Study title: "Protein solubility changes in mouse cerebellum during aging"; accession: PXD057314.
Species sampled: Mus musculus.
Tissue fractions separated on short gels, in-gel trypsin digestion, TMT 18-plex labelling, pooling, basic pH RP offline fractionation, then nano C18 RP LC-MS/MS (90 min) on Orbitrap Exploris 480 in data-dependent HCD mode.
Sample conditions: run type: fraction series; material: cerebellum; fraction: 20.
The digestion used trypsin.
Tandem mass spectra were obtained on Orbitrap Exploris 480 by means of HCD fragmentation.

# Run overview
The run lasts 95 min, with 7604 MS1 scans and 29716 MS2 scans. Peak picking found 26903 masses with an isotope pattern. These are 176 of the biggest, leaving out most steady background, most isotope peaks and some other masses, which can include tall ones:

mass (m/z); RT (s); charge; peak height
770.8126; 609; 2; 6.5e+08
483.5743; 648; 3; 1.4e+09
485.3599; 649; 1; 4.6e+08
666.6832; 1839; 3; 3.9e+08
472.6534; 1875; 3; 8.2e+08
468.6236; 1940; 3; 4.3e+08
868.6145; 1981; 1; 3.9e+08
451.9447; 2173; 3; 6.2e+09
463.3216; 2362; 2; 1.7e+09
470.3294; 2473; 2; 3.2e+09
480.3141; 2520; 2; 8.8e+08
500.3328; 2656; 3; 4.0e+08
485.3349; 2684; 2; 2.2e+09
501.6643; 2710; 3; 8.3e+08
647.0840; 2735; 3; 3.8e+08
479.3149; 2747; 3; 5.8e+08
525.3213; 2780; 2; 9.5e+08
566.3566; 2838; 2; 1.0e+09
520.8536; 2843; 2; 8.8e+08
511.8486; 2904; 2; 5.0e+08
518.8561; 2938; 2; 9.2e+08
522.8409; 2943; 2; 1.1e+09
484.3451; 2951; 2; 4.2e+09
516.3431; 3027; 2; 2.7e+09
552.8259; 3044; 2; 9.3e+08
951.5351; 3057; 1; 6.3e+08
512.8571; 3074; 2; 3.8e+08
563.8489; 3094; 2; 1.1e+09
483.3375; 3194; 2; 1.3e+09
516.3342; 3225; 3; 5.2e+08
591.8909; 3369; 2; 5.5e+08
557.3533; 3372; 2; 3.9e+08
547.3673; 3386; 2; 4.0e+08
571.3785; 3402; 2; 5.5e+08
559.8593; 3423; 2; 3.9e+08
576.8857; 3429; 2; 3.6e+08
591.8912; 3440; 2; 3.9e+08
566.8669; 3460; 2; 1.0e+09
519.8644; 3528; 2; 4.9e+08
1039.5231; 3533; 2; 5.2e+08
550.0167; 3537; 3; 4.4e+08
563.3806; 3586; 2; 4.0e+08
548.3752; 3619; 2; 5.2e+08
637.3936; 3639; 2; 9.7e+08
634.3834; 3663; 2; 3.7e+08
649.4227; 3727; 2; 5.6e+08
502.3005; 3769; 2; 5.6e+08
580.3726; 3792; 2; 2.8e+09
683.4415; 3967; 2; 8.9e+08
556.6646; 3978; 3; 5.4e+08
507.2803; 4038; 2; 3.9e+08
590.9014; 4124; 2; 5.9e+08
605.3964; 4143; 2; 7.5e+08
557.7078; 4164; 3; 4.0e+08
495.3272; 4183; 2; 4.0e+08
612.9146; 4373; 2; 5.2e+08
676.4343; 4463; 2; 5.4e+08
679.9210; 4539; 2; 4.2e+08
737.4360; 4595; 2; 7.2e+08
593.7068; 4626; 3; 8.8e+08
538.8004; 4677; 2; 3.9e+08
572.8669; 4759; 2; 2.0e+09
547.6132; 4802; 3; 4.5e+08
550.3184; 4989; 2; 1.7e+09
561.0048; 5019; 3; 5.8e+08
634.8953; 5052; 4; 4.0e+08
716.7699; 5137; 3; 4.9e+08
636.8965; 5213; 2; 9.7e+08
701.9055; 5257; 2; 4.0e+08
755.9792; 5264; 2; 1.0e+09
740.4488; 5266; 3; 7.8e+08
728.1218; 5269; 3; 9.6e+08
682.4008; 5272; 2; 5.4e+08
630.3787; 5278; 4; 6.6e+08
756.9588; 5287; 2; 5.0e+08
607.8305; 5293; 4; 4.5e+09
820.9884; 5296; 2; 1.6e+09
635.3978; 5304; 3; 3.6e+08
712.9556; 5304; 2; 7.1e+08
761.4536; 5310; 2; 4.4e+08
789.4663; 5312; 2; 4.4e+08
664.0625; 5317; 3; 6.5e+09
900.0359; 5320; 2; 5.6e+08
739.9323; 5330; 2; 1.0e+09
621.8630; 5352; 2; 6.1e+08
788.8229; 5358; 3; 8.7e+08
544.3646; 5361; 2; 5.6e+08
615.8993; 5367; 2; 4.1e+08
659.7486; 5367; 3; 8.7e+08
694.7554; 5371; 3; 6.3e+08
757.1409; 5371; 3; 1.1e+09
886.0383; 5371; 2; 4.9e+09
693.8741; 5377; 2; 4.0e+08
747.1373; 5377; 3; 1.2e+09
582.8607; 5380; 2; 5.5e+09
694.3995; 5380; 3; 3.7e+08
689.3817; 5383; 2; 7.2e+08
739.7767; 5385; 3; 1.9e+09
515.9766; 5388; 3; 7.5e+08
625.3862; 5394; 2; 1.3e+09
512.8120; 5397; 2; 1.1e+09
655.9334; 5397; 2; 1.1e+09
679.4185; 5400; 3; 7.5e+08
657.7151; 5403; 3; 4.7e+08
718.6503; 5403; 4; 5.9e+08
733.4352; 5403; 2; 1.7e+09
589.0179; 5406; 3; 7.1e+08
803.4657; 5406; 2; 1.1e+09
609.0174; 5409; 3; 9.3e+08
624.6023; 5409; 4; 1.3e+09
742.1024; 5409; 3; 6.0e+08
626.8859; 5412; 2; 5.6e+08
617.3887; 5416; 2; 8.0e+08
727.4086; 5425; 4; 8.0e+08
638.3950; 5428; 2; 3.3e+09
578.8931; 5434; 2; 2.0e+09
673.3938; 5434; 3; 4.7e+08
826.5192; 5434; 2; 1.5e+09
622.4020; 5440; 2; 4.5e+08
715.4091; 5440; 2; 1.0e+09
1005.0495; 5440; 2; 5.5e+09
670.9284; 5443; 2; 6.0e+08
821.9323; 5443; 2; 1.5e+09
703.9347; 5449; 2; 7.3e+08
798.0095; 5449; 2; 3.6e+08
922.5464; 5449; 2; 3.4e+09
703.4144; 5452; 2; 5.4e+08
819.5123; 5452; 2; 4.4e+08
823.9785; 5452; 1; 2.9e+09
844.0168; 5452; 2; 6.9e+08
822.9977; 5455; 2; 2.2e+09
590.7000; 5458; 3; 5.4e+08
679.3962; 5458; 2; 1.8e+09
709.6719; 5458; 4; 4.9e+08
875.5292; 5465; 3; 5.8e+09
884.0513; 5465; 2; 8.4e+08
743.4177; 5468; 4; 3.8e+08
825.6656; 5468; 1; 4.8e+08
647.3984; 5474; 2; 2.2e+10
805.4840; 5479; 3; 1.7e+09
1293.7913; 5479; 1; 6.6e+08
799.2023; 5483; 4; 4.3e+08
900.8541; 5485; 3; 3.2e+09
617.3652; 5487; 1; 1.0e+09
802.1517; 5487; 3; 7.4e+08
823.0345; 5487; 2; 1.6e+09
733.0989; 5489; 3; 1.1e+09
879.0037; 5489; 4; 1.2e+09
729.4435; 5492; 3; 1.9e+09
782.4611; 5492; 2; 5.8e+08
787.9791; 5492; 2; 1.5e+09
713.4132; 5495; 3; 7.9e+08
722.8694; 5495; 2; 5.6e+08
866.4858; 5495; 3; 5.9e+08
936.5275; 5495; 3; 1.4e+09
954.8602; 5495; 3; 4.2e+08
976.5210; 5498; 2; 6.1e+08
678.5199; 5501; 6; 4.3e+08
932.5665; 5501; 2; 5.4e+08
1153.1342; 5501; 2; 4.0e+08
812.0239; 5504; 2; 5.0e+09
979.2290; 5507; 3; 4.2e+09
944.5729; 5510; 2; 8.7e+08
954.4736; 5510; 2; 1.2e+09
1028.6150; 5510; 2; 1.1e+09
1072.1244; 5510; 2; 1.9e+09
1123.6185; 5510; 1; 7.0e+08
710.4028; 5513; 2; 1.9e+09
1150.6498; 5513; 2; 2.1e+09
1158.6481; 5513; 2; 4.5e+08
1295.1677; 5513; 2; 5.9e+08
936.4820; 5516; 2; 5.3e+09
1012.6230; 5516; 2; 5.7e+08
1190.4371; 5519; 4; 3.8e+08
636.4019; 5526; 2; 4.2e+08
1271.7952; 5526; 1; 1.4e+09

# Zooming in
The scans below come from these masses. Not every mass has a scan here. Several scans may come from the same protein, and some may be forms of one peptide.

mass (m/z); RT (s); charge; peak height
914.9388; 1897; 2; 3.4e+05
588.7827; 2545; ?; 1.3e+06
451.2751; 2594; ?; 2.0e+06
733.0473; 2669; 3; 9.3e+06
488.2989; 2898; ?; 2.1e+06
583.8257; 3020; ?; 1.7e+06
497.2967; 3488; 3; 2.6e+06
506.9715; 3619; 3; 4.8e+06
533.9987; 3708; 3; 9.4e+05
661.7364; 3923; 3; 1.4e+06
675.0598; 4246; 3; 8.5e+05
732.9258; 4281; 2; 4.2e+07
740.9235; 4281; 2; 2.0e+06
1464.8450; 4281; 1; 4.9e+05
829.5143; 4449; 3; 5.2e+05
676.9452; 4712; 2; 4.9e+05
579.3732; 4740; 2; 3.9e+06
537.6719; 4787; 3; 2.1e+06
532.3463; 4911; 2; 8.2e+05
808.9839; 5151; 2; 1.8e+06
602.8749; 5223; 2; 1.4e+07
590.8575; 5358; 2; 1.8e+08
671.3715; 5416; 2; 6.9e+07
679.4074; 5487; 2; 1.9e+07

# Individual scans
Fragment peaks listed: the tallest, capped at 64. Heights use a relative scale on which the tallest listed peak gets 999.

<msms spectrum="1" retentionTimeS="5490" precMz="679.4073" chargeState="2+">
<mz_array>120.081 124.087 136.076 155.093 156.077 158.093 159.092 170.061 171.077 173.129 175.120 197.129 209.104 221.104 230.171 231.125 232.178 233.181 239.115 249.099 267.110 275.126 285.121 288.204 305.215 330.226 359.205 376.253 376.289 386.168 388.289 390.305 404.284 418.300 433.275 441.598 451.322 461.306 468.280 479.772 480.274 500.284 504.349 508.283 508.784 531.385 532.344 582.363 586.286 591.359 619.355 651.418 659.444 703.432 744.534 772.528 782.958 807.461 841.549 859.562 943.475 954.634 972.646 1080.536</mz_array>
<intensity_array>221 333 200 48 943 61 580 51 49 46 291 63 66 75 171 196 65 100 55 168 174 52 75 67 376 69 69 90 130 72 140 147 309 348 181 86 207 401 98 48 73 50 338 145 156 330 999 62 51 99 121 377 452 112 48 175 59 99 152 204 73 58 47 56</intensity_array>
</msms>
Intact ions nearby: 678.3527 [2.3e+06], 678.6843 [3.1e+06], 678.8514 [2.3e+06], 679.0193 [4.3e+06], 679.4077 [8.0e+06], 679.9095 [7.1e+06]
Peaks accounted for: y1+ 156.08, y2+ 285.12, y3+ 386.17, y5+ 586.29, b1+ 418.30, b2+ 531.39, b3+ 659.44, b4+ 772.53, b5+ 859.56, b6+ 972.65, y2-H2O+ 267.11, b5-H2O+ 841.55, b6-H2O+ 954.63, a1+ 390.31, a4+ 744.53, whole tag 305.22
Peptide call: (+304.21)-ILQLSLTEH [high, 99%]
Source protein: Ankyrin repeat domain-containing protein 13D (Ankrd13d, Q6PD24)

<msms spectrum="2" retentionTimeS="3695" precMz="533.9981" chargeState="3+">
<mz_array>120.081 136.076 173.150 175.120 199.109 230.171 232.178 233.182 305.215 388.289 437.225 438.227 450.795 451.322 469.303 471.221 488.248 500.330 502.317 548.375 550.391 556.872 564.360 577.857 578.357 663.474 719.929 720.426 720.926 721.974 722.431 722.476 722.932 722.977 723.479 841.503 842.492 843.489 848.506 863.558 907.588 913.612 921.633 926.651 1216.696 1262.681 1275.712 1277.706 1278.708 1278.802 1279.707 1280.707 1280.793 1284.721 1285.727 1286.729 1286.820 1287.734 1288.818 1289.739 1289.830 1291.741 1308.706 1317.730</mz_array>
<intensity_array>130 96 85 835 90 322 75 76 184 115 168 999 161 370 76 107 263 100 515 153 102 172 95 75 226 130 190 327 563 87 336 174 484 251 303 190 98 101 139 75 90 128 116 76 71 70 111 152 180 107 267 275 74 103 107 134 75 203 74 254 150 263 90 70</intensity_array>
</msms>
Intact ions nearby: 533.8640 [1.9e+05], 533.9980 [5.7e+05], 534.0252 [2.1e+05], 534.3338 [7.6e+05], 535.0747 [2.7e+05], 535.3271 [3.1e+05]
Peaks accounted for: y1+ 175.12, y4+ 488.25, b2++ 450.80, b3++ 500.33, b4++ 556.87, y4-NH3+ 471.22, immonium Y 136.08, whole tag 305.22
Peptide call: (+304.21)-YK(+304.21)VLPTDR [fairly high, 90%]
Source protein: PHD finger protein 10 (Phf10, Q9D8M7)

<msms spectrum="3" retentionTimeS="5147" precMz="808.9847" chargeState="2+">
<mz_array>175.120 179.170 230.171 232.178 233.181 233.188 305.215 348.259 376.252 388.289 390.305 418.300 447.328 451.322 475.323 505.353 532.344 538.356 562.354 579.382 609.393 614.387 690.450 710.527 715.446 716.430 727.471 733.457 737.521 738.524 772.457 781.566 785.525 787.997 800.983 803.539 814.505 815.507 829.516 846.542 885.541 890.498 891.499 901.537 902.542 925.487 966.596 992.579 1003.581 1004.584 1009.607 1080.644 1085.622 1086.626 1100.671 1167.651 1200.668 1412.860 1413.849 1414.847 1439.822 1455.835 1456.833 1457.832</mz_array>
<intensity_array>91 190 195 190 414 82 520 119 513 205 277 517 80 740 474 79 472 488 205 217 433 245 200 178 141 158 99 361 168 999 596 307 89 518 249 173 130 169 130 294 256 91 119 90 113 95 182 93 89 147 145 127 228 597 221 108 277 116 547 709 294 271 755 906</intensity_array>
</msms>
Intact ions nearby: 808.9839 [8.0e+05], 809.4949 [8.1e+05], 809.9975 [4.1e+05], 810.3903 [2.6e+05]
Peaks accounted for: y1+ 451.32, y2+ 614.39, y3+ 727.47, y4+ 814.51, y5+ 901.54, y7+ 1085.62, b1+ 418.30, b2+ 532.34, b4+ 716.43, b6+ 890.50, b7+ 1003.58, a1+ 390.31, whole tag 305.22
Peptide call: (+304.21)-INPSSSLYK(+304.21) [high, 99%]
Source protein: Centriole and centriolar satellite protein OFD1 (Ofd1, Q80Z25)

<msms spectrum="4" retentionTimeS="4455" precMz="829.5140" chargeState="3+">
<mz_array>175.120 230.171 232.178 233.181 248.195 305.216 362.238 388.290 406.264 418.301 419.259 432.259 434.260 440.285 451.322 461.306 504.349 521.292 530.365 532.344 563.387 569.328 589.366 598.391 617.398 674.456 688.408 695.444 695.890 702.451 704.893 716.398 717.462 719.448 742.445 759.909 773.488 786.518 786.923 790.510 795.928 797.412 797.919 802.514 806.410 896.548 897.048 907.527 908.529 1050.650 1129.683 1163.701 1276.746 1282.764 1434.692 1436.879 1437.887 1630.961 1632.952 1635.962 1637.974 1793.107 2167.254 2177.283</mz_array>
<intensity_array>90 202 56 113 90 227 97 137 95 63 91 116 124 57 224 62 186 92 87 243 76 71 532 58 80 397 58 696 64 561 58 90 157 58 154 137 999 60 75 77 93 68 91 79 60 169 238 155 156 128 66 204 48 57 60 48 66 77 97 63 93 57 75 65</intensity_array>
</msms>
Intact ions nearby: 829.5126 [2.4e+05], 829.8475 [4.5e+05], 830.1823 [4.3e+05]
Peaks accounted for: y1+ 451.32, y2+ 598.39, y3+ 695.44, y5+ 907.53, y7+ 1436.88, b1+ 434.26, b2+ 521.29, b4+ 1050.65, b6++ 790.51, b8++ 896.55, b5-H2O+ 1129.68, a1+ 406.26, int. SPK(+304.21) 617.40, int. PK(+304.21)PD 742.45, whole tag 305.22, b8++ M+1 897.05, y5+ M+1 908.53, y7+ M+1 1437.89
Peptide call: (+304.21)-ESPK(+304.21)PK(+304.21)PDPFK(+304.21) [high, 99%]
Source protein: A-kinase anchor protein 8 (Akap8, Q9DBR0)

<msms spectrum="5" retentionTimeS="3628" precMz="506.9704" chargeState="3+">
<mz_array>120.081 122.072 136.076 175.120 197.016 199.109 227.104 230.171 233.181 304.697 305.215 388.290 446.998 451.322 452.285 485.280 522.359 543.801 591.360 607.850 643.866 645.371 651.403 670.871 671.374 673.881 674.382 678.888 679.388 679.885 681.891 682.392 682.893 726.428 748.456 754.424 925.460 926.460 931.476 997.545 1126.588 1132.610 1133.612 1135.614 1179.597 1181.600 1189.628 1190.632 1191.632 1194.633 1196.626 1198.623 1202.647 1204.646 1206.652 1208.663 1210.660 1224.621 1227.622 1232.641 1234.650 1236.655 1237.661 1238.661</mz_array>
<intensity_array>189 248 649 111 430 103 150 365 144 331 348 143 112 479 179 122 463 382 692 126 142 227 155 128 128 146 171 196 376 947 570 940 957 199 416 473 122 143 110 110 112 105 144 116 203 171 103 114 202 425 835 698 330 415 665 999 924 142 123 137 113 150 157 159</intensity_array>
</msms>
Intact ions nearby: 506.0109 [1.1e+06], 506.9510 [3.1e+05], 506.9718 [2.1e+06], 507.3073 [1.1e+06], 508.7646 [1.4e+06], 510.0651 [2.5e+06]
Peaks accounted for: y1+ 451.32, y2+ 522.36, y3+ 651.40, y4+ 748.46, b1+ 452.29, b2++ 304.70, b5+ 997.55, b2-NH3+ 591.36, b3-NH3+ 754.42, immonium F 120.08, immonium Y 136.08, whole tag 305.22
Peptide call: (+304.21)-FRYPEAK(+304.21) [high, 99%]
Source protein: Transmembrane protein 145 (Tmem145, Q8C4U2)

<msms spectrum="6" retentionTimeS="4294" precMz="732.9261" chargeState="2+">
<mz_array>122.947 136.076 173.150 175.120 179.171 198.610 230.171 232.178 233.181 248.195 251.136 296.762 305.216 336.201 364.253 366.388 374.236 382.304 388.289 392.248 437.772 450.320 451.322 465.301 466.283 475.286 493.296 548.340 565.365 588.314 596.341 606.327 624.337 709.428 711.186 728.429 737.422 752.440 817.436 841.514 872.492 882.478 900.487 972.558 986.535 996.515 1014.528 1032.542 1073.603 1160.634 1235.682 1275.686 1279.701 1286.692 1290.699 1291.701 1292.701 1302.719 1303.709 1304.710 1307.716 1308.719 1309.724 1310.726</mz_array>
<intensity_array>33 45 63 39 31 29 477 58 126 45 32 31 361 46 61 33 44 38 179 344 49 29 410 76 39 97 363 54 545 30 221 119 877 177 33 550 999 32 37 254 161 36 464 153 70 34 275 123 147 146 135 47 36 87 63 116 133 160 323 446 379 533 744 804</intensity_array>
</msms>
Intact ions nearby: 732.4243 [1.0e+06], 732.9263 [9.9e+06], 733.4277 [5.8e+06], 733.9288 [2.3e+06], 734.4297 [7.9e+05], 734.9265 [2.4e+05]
Peaks accounted for: y1+ 451.32, y2+ 565.37, y3+ 728.43, y4+ 841.51, y5+ 972.56, y6+ 1073.60, b1+ 392.25, b2+ 493.30, b3+ 624.34, b4+ 737.42, b5+ 900.49, b6+ 1014.53, y2-NH3+ 548.34, b2-H2O+ 475.29, b3-H2O+ 606.33, b5-H2O+ 882.48, b6-H2O+ 996.52, a1+ 364.25, a2+ 465.30, a3+ 596.34, a4+ 709.43, a5+ 872.49, a6+ 986.54, immonium Y 136.08, whole tag 305.22
Peptide call: (+304.21)-STMLYNK(+304.21) [high, 99%]
Source protein: PC4 and SFRS1-interacting protein (Psip1, Q99JF8)

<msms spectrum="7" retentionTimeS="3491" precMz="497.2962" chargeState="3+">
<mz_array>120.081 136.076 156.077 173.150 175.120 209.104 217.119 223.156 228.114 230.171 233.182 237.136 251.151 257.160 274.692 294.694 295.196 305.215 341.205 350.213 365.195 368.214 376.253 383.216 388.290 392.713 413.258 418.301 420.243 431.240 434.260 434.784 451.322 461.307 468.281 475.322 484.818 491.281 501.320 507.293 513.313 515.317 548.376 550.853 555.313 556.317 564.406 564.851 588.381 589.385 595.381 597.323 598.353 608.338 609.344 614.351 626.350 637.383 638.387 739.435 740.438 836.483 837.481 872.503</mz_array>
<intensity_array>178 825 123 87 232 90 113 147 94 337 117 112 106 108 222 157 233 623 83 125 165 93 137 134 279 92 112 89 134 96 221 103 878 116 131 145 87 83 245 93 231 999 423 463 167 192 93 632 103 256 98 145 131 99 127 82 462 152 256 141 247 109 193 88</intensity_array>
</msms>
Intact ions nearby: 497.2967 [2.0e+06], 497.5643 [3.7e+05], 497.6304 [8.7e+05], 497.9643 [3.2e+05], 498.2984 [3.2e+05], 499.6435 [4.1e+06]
Peaks accounted for: y1+ 451.32, y2+ 588.38, y2++ 294.69, b1+ 468.28, b2+ 555.31, b3+ 626.35, b4+ 739.44, b3-H2O+ 608.34, a3+ 598.35, immonium Y 136.08, whole tag 305.22
Peptide call: (+304.21)-YSAIYHK(+304.21) [high, 98%]
Source protein: Transmembrane protein 53 (Tmem53, Q9D0Z3)

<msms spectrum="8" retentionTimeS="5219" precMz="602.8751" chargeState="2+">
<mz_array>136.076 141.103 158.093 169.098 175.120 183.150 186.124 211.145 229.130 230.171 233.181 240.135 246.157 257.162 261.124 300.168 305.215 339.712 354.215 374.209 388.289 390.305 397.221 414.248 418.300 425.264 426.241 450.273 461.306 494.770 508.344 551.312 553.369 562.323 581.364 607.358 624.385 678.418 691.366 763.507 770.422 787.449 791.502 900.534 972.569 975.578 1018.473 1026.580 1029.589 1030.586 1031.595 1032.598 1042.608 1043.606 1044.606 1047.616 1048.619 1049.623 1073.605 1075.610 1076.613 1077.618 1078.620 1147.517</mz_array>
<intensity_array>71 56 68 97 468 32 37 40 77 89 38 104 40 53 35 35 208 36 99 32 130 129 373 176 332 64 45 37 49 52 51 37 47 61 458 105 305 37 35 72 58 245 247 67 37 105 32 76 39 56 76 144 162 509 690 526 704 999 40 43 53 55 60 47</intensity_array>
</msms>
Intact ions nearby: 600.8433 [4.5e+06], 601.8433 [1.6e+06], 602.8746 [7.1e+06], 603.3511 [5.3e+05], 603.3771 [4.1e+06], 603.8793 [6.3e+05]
Peaks accounted for: y1+ 175.12, y2+ 246.16, y4+ 414.25, y6+ 624.39, y7+ 787.45, b1+ 418.30, b2+ 581.36, b3+ 678.42, b4+ 791.50, y1-NH3+ 158.09, y2-NH3+ 229.13, y3-NH3+ 300.17, y4-NH3+ 397.22, y6-NH3+ 607.36, y7-NH3+ 770.42, a1+ 390.31, a2+ 553.37, a4+ 763.51, int. PAA 240.14, int. YPL 374.21, int. PLPAA 450.27, immonium Y 136.08, whole tag 305.22
Peptide call: (+304.21)-LYPLPAAR [high, 99%]
Source protein: DnaJ homolog subfamily B member 14 (Dnajb14, Q149L6)

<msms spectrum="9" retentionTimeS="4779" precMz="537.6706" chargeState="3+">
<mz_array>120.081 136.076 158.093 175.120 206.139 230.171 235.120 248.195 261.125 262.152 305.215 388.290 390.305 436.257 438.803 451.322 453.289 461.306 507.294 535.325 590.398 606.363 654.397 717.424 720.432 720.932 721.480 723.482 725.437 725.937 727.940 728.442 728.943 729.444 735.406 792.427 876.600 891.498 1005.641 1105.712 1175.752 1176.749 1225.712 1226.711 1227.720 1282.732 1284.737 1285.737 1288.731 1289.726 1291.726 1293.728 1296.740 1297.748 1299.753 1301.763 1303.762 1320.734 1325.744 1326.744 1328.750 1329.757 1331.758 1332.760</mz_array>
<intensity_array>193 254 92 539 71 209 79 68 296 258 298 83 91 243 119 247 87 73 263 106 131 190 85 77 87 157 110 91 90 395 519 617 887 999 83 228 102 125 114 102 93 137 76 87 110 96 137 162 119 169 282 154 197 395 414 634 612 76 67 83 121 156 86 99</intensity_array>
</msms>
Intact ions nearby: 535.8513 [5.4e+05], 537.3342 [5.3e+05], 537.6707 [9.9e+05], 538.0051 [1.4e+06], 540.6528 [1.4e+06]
Peaks accounted for: y1+ 175.12, y5+ 876.60, y5++ 438.80, y6+ 1005.64, y8+ 1175.75, b1+ 436.26, b2+ 507.29, b3+ 606.36, b4+ 735.41, b5+ 792.43, b6+ 891.50, y1-NH3+ 158.09, y2-NH3+ 590.40, whole tag 305.22
Peptide call: (+304.21)-MAVEGVLK(+304.21)R [high, 99%]
Source protein: von Willebrand factor A domain-containing protein 8 (Vwa8, Q8CC88)

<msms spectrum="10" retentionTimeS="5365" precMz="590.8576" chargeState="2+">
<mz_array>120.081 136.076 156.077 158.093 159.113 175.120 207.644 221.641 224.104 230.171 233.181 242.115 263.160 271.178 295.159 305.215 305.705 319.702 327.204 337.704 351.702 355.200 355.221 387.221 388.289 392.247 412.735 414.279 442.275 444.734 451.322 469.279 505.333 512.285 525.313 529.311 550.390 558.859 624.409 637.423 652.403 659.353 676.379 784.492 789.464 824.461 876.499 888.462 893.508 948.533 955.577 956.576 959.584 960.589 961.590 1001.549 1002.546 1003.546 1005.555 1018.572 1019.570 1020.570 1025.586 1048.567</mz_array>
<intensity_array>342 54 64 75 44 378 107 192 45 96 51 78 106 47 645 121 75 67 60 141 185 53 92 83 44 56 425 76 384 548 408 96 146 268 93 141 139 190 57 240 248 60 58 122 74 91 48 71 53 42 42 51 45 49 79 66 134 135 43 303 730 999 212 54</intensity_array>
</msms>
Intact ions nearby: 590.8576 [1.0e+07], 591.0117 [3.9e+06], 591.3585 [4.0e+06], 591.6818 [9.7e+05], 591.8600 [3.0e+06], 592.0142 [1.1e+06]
Peaks accounted for: y1+ 175.12, y5+ 529.31, y6+ 676.38, y7+ 789.46, b1+ 392.25, b2+ 505.33, b3+ 652.40, b6+ 893.51, y1-NH3+ 158.09, y2-NH3+ 271.18, y5-NH3+ 512.29, y6-NH3+ 659.35, a3+ 624.41, immonium F 120.08, whole tag 305.22
Peptide call: (+304.21)-SLFPGSLR [high, 99%]
Source protein: Rho guanine nucleotide exchange factor 33 (Arhgef33, Q8BW86)

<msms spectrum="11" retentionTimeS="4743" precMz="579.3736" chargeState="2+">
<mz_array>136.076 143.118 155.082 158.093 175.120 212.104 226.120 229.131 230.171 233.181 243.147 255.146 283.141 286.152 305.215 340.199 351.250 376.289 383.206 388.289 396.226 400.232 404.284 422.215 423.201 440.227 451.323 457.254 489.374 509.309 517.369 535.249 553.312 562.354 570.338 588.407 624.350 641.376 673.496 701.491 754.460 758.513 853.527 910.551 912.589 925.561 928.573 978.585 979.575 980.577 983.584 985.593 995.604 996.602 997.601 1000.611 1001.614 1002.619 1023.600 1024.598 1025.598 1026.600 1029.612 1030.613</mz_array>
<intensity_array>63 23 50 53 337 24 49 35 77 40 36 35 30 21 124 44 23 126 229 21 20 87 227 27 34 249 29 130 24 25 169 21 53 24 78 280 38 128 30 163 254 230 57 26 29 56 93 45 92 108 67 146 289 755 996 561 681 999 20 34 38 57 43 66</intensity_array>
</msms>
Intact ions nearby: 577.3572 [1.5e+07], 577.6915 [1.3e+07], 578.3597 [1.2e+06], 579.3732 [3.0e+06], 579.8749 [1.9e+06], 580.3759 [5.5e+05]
Peaks accounted for: y1+ 175.12, y4+ 400.23, y5+ 457.25, y5++ 229.13, y6+ 570.34, y7+ 641.38, y8+ 754.46, b1+ 404.28, b2+ 517.37, b3+ 588.41, b4+ 701.49, b5+ 758.51, b7+ 912.59, y1-NH3+ 158.09, y3-NH3+ 286.15, y4-NH3+ 383.21, y5-NH3+ 440.23, y6-NH3+ 553.31, y7-NH3+ 624.35, a1+ 376.29, a2+ 489.37, a4+ 673.50, int. GPG 212.10, int. PGA 226.12, int. GPGA 283.14, whole tag 305.22
Peptide call: (+304.21)-VLALGPGAR [high, 99%]
Source protein: Peroxisomal ATPase PEX6 (Pex6, Q99LC9)

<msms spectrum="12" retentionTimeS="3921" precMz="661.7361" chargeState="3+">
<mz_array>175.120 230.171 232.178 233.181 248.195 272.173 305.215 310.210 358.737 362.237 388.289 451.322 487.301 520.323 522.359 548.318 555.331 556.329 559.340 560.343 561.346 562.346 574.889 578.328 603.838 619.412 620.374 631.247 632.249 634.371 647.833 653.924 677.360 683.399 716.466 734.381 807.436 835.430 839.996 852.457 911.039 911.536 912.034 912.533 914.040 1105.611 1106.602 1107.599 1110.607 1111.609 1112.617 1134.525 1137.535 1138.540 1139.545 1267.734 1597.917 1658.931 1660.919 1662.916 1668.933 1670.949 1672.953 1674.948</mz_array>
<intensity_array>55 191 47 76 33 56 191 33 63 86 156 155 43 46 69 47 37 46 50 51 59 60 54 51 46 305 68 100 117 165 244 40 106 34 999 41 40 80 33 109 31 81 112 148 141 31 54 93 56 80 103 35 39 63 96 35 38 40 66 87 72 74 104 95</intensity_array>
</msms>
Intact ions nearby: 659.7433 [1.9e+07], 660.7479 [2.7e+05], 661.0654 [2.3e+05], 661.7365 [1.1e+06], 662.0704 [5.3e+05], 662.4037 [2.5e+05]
Peaks accounted for: y1+ 451.32, y2+ 522.36, y3+ 619.41, y3++ 310.21, y4+ 716.47, y4++ 358.74, y5++ 574.89, y7++ 653.92, b1+ 362.24, b2+ 548.32, b3+ 677.36, b4+ 734.38, b5+ 835.43, b6+ 1267.73, b6++ 634.37, a2+ 520.32, a5+ 807.44, whole tag 305.22
Peptide call: (+304.21)-GWEGTK(+304.21)PPAK(+304.21) [high, 99%]
Source protein: Breast cancer anti-estrogen resistance protein 1 (Bcar1, Q61140)

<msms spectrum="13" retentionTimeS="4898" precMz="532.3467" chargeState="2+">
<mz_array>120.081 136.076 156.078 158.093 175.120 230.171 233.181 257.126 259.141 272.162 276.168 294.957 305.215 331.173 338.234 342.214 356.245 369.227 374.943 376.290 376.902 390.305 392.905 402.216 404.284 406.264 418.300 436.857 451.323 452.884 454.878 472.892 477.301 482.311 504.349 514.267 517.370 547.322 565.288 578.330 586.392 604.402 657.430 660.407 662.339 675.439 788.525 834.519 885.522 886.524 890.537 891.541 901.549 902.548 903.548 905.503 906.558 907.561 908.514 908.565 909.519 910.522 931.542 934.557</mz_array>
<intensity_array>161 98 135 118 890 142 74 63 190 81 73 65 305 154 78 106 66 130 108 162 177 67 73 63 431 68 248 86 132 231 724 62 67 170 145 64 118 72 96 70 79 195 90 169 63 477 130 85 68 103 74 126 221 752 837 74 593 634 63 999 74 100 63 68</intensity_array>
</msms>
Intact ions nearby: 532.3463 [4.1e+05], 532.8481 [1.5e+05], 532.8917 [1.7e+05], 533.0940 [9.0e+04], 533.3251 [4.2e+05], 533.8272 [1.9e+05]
Peaks accounted for: y1+ 175.12, y2+ 276.17, y5+ 547.32, y6+ 660.41, b1+ 404.28, b2+ 517.37, b3+ 604.40, b4+ 675.44, b5+ 788.53, y1-NH3+ 158.09, y2-NH3+ 259.14, b3-H2O+ 586.39, b4-H2O+ 657.43, a1+ 376.29, int. LSA 272.16, whole tag 305.22
Peptide call: (+304.21)-VLSAITR [high, 98%]
Source protein: Peroxisomal ATPase PEX6 (Pex6, Q99LC9)

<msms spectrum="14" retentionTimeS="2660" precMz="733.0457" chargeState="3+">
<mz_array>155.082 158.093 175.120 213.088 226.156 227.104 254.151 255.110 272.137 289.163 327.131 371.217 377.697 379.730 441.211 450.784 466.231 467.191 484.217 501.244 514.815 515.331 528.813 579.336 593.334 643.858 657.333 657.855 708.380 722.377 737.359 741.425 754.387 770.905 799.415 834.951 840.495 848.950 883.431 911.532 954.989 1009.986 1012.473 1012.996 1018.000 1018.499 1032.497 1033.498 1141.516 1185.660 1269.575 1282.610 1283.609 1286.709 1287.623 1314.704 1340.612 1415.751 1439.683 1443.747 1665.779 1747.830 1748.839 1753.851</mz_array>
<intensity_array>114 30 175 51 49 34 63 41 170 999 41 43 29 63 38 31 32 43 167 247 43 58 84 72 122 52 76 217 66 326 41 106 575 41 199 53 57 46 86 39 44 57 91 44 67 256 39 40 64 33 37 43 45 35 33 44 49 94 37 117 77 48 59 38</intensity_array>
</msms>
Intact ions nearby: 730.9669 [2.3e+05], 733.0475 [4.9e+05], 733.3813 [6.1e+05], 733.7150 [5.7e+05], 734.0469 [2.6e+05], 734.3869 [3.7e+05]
Peaks accounted for: y1+ 175.12, y2+ 289.16, y4+ 501.24, y6+ 657.33, y7+ 754.39, y7++ 377.70, y8+ 883.43, y9+ 1012.47, y10+ 1141.52, y11+ 1269.58, y12+ 1340.61, y13+ 1439.68, y15+ 1665.78, b4++ 379.73, b7++ 528.81, b8+ 1185.66, b8++ 593.33, b9+ 1314.70, b9++ 657.86, b10+ 1443.75, b10++ 722.38, b11++ 770.91, b12++ 799.42, b13++ 848.95, b15++ 954.99, y1-NH3+ 158.09, y2-NH3+ 272.14, y4-NH3+ 484.22, y7-NH3+ 737.36, b2-NH3+ 515.33, b4-NH3+ 741.43, b4-NH3++ 371.22, b5-NH3+ 840.50, b6-NH3+ 911.53, a9+ 1286.71, a10+ 1415.75, int. PG 155.08, int. PD 213.09, int. PE 227.10, int. PGV 254.15, int. PDN 327.13, int. PGVPD 466.23
Peptide call: (+304.21)-ARPEVAQEEEPGVPDNR [high, 99%]
Source protein: Serine/threonine-protein kinase LMTK3 (Lmtk3, Q5XJV6)

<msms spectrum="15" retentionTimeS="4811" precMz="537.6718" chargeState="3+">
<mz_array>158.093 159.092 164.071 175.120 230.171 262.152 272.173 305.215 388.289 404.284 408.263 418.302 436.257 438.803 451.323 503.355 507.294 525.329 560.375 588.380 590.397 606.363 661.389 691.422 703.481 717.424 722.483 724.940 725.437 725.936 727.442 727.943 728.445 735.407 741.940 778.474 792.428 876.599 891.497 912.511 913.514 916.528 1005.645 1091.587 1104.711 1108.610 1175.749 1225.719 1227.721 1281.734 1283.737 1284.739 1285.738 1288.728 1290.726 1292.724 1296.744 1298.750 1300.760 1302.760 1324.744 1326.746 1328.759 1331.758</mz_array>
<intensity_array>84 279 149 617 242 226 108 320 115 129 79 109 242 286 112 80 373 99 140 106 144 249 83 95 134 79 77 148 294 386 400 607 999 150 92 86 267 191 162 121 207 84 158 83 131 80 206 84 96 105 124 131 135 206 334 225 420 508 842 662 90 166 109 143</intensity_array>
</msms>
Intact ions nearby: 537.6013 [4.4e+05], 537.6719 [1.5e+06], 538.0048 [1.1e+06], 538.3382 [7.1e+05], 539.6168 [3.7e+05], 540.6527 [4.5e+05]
Same precursor as scan 9. Recurring here: scan 9's b4+, b5+, b6+, y1+, y5+, y5++, y6+ and y8+.
Peaks accounted for: y1+ 175.12, y5+ 876.60, y5++ 438.80, y6+ 1005.65, y7+ 1104.71, y8+ 1175.75, y8++ 588.38, b1+ 436.26, b2+ 507.29, b3+ 606.36, b4+ 735.41, b5+ 792.43, b6+ 891.50, y1-NH3+ 158.09, y2-NH3+ 590.40, y3-NH3+ 703.48, a1+ 408.26, whole tag 305.22
Peptide call: (+304.21)-MAVEGVLK(+304.21)R [high, 99%]
Source protein: von Willebrand factor A domain-containing protein 8 (Vwa8, Q8CC88)

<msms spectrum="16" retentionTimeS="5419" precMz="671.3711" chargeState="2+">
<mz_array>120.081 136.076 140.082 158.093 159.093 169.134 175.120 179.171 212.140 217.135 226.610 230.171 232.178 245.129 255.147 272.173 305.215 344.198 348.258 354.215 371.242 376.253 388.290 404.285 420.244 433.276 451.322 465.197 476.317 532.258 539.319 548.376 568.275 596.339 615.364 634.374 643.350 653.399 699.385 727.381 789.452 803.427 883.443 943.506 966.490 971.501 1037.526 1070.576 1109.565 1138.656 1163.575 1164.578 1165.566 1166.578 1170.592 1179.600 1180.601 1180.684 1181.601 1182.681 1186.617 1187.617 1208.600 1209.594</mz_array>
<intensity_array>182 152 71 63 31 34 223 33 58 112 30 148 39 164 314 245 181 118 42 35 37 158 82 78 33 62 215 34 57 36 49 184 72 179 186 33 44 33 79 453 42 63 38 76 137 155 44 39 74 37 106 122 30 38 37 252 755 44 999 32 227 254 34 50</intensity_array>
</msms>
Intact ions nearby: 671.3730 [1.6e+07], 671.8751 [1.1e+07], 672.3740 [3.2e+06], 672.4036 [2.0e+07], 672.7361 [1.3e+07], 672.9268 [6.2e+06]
Peaks accounted for: y1+ 175.12, y2+ 272.17, y3+ 371.24, y5+ 615.36, y7+ 803.43, y8+ 966.49, b1+ 376.25, b2+ 539.32, b3+ 596.34, b4+ 727.38, b6+ 971.50, b7+ 1070.58, y1-NH3+ 158.09, y2-NH3+ 255.15, y3-NH3+ 354.22, a1+ 348.26, a4+ 699.39, a6+ 943.51, int. PFV 344.20, immonium F 120.08, immonium Y 136.08, whole tag 305.22
Peptide call: (+304.21)-AYGMPFVPR [high, 99%]
Source protein: Apical junction component 1 homolog (Ajm1, A2AJA9)

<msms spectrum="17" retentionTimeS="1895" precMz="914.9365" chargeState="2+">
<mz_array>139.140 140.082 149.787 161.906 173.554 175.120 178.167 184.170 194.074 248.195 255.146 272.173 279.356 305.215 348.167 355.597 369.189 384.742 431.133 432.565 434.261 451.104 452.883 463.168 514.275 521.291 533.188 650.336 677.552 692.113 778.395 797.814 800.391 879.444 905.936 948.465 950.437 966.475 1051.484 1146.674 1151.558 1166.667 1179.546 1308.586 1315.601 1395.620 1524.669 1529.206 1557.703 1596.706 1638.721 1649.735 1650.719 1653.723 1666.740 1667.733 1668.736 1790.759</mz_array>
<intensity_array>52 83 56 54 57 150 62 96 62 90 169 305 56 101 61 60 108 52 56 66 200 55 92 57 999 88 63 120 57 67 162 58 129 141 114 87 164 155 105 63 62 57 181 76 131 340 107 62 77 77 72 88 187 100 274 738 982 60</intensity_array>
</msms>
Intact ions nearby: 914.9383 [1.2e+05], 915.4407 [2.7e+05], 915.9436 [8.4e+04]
Peaks accounted for: y1+ 175.12, y2+ 272.17, y4+ 514.28, y8+ 950.44, y9+ 1051.48, y10+ 1179.55, y11+ 1308.59, y12+ 1395.62, b1+ 434.26, b2+ 521.29, b3+ 650.34, b4+ 778.40, b5+ 879.44, b6+ 966.48, b9+ 1315.60, b11+ 1557.70, y2-NH3+ 255.15, y3-NH3+ 369.19, b6-H2O+ 948.47, prec-H2O++ 905.94, whole tag 305.22
Peptide call: (+304.21)-ESEQTSFSDQNPR [high, 99%]
Source protein: Rho guanine nucleotide exchange factor 33 (Arhgef33, Q8BW86)

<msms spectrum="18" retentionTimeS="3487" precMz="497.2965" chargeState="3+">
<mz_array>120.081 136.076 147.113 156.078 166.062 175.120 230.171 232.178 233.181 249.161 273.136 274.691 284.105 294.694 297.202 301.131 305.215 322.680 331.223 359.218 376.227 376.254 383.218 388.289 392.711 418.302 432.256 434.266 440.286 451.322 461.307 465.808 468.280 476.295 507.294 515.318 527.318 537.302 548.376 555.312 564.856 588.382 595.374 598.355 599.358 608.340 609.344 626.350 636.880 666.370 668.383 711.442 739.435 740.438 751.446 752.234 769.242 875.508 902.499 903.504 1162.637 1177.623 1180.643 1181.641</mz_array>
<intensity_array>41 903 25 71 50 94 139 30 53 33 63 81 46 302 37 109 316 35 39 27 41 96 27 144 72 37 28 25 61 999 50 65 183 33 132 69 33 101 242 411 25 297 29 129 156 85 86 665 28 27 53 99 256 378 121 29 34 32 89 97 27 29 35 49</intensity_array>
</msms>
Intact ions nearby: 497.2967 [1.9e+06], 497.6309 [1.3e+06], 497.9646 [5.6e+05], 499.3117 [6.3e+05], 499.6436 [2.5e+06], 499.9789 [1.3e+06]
Same precursor as scan 7 and at about the same time. The peaks in common include scan 7's b1+, b2+, b3+, b4+, y1+, y2+ and y2++.
Peaks accounted for: y1+ 451.32, y2+ 588.38, y2++ 294.69, y3+ 751.45, y3++ 376.23, b1+ 468.28, b2+ 555.31, b3+ 626.35, b4+ 739.44, b5+ 902.50, b2-H2O+ 537.30, b3-H2O+ 608.34, a1+ 440.29, a2+ 527.32, a3+ 598.36, a4+ 711.44, int. YH-CO 273.14, int. YH 301.13, immonium Y 136.08, whole tag 305.22, b5+ M+1 903.50
Peptide call: (+304.21)-YSAIYHK(+304.21) [high, 99%]
Source protein: Transmembrane protein 53 (Tmem53, Q9D0Z3)

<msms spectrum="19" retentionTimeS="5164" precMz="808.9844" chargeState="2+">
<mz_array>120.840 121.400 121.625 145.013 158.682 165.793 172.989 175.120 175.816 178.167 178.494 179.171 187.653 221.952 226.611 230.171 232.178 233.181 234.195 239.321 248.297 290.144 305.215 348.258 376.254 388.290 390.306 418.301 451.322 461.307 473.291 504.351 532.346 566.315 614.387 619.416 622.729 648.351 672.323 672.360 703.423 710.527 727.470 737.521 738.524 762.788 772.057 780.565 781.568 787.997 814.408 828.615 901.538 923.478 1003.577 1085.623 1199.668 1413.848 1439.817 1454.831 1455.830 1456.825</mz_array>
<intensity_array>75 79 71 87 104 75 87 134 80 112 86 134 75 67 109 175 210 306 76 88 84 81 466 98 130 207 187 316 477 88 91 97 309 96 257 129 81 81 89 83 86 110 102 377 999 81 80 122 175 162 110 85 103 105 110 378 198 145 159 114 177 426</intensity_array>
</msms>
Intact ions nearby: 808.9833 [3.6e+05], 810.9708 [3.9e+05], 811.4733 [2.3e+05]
Same precursor as scan 3 and at about the same time. Recurring here: scan 3's b1+, b2+, b7+, y1+, y2+, y3+, y5+ and y7+.
Peaks accounted for: y1+ 451.32, y2+ 614.39, y3+ 727.47, y5+ 901.54, y7+ 1085.62, y8+ 1199.67, b1+ 418.30, b2+ 532.35, b7+ 1003.58, a1+ 390.31, a2+ 504.35, whole tag 305.22
Peptide call: (+304.21)-INPSSSLYK(+304.21) [high, 99%]
Source protein: Centriole and centriolar satellite protein OFD1 (Ofd1, Q80Z25)

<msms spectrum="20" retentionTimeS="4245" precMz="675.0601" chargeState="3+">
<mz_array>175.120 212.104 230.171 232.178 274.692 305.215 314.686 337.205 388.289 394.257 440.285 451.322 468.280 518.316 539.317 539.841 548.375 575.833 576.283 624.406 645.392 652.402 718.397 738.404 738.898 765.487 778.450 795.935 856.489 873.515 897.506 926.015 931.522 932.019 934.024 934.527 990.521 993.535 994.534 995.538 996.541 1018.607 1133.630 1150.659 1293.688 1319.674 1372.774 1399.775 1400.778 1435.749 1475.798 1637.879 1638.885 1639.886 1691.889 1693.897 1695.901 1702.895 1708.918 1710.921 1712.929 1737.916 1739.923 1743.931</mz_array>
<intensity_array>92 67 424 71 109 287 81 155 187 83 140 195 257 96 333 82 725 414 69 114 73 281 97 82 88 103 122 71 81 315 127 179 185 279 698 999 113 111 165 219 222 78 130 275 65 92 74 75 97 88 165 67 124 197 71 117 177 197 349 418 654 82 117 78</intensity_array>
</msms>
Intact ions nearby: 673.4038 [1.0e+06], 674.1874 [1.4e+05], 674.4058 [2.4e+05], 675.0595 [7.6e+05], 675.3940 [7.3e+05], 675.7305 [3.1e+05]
Peaks accounted for: y1+ 451.32, y2+ 548.38, y2++ 274.69, y5+ 873.52, y11++ 778.45, b1+ 468.28, b2+ 539.32, b3+ 652.40, b4+ 765.49, b6++ 518.32, b7+ 1150.66, b7++ 575.83, b10+ 1475.80, b10++ 738.40, y3-NH3+ 645.39, y5-NH3+ 856.49, b6-NH3+ 1018.61, b7-NH3+ 1133.63, a1+ 440.29, a3+ 624.41, whole tag 305.22
Peptide call: (+304.21)-YAILNRDPNNPK(+304.21) [high, 99%]
Source protein: Inositol hexakisphosphate and diphosphoinositol-pentakisphosphate kinase 2 (Ppip5k2, Q6ZQB6)

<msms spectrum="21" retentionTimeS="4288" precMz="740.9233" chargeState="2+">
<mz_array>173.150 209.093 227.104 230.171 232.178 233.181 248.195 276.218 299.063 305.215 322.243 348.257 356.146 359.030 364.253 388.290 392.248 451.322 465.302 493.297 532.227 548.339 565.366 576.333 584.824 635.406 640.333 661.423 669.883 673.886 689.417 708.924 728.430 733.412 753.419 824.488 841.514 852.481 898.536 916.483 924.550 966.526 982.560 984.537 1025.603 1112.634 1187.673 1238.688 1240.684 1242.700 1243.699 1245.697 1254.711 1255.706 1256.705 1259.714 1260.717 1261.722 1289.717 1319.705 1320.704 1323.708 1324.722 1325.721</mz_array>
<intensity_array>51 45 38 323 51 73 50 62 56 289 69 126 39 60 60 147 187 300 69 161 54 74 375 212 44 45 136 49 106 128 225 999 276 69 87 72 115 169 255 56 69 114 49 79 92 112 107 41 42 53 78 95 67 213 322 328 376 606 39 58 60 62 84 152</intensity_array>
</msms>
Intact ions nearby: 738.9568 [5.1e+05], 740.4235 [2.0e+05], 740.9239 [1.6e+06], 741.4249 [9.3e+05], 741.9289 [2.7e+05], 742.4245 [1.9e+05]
Relative to scan 6, the neutral mass is about 15.99 Da heavier. The peaks in common include that scan's b1+, b2+, y1+, y2+, y3+ and y4+. Shifted by that mass: that scan's b3+ to 640.33, b4+ to 753.42, b5+ to 916.48.
Peaks accounted for: y1+ 451.32, y2+ 565.37, y3+ 728.43, y4+ 841.51, b1+ 392.25, b2+ 493.30, b3+ 640.33, b4+ 753.42, b5+ 916.48, y2-NH3+ 548.34, y4-NH3+ 824.49, y5-CH4SO+ 924.55, y6-CH4SO+ 1025.60, b3-CH4SO+ 576.33, b4-CH4SO+ 689.42, b5-CH4SO+ 852.48, b6-CH4SO+ 966.53, a1+ 364.25, a2+ 465.30, prec-CH4SO++ 708.92, whole tag 305.22
Peptide call: (+304.21)-STM(+15.99)LYNK(+304.21) [high, 99%]
Source protein: PC4 and SFRS1-interacting protein (Psip1, Q99JF8)

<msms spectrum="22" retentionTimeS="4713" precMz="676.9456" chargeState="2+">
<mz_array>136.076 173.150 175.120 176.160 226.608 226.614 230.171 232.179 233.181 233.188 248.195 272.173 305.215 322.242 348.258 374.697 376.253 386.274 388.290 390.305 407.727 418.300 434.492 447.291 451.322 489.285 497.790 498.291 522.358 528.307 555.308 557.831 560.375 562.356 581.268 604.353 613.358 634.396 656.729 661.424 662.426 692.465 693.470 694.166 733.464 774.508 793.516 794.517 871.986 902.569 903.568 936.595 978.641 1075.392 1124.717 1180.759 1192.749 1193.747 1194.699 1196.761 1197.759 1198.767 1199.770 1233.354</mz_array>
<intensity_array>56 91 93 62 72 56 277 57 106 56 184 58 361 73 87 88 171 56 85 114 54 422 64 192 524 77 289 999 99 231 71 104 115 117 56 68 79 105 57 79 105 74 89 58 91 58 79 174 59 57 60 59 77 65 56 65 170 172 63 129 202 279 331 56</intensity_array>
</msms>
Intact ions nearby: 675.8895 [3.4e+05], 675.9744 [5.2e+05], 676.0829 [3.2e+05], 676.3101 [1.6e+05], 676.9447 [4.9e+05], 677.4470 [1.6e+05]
Peaks accounted for: y1+ 451.32, y3+ 692.47, y4+ 793.52, b1+ 376.25, b2+ 447.29, b3+ 560.38, b4+ 661.42, b5+ 774.51, b6+ 902.57, y2-NH3+ 562.36, a1+ 348.26, whole tag 305.22, b6+ M+1 903.57
Peptide call: (+304.21)-AAITLQK(+304.21) [high, 98%]
Source protein: SID1 transmembrane family member 1 (Sidt1, Q6AXF6)

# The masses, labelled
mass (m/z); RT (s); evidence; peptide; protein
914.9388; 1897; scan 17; (+304.21)-ESEQTSFSDQNPR; Arhgef33
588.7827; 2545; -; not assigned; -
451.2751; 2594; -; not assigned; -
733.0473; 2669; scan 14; (+304.21)-ARPEVAQEEEPGVPDNR; Lmtk3
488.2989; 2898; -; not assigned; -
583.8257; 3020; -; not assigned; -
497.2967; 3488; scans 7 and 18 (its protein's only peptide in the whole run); (+304.21)-YSAIYHK(+304.21); Tmem53 (rests on one peptide)
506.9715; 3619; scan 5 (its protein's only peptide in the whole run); (+304.21)-FRYPEAK(+304.21); Tmem145 (rests on one peptide)
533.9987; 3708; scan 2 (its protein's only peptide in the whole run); (+304.21)-YK(+304.21)VLPTDR; Phf10 (rests on one peptide)
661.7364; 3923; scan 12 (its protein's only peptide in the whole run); (+304.21)-GWEGTK(+304.21)PPAK(+304.21); Bcar1 (rests on one peptide)
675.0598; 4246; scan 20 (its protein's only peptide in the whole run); (+304.21)-YAILNRDPNNPK(+304.21); Ppip5k2 (rests on one peptide)
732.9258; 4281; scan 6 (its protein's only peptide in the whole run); (+304.21)-STMLYNK(+304.21); Psip1 (rests on one peptide)
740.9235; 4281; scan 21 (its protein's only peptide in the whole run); (+304.21)-STM(+15.99)LYNK(+304.21); Psip1 (rests on one peptide)
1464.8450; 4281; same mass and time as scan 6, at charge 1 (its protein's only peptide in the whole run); (+304.21)-STMLYNK(+304.21); Psip1 (rests on one peptide)
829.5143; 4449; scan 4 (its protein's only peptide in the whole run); (+304.21)-ESPK(+304.21)PK(+304.21)PDPFK(+304.21); Akap8 (rests on one peptide)
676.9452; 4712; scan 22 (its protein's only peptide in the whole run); (+304.21)-AAITLQK(+304.21); Sidt1 (rests on one peptide)
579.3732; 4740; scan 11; (+304.21)-VLALGPGAR; Pex6
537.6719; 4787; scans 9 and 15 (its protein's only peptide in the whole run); (+304.21)-MAVEGVLK(+304.21)R; Vwa8 (rests on one peptide)
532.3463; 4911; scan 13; (+304.21)-VLSAITR; Pex6
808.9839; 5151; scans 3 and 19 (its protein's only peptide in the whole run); (+304.21)-INPSSSLYK(+304.21); Ofd1 (rests on one peptide)
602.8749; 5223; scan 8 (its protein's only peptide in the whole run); (+304.21)-LYPLPAAR; Dnajb14 (rests on one peptide)
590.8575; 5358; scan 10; (+304.21)-SLFPGSLR; Arhgef33
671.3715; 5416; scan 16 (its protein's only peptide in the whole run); (+304.21)-AYGMPFVPR; Ajm1 (rests on one peptide)
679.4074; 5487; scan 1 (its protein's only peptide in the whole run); (+304.21)-ILQLSLTEH; Ankrd13d (rests on one peptide)

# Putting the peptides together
- Scans 10 and 17: 2 peptides of Rho guanine nucleotide exchange factor 33 (Arhgef33, Q8BW86). These scans cover residues 315-322 and 804-816 of its 850 residues.
- Scans 11 and 13: 2 peptides of Peroxisomal ATPase PEX6 (Pex6, Q99LC9). These scans cover residues 83-91 and 883-889 of its 981 residues.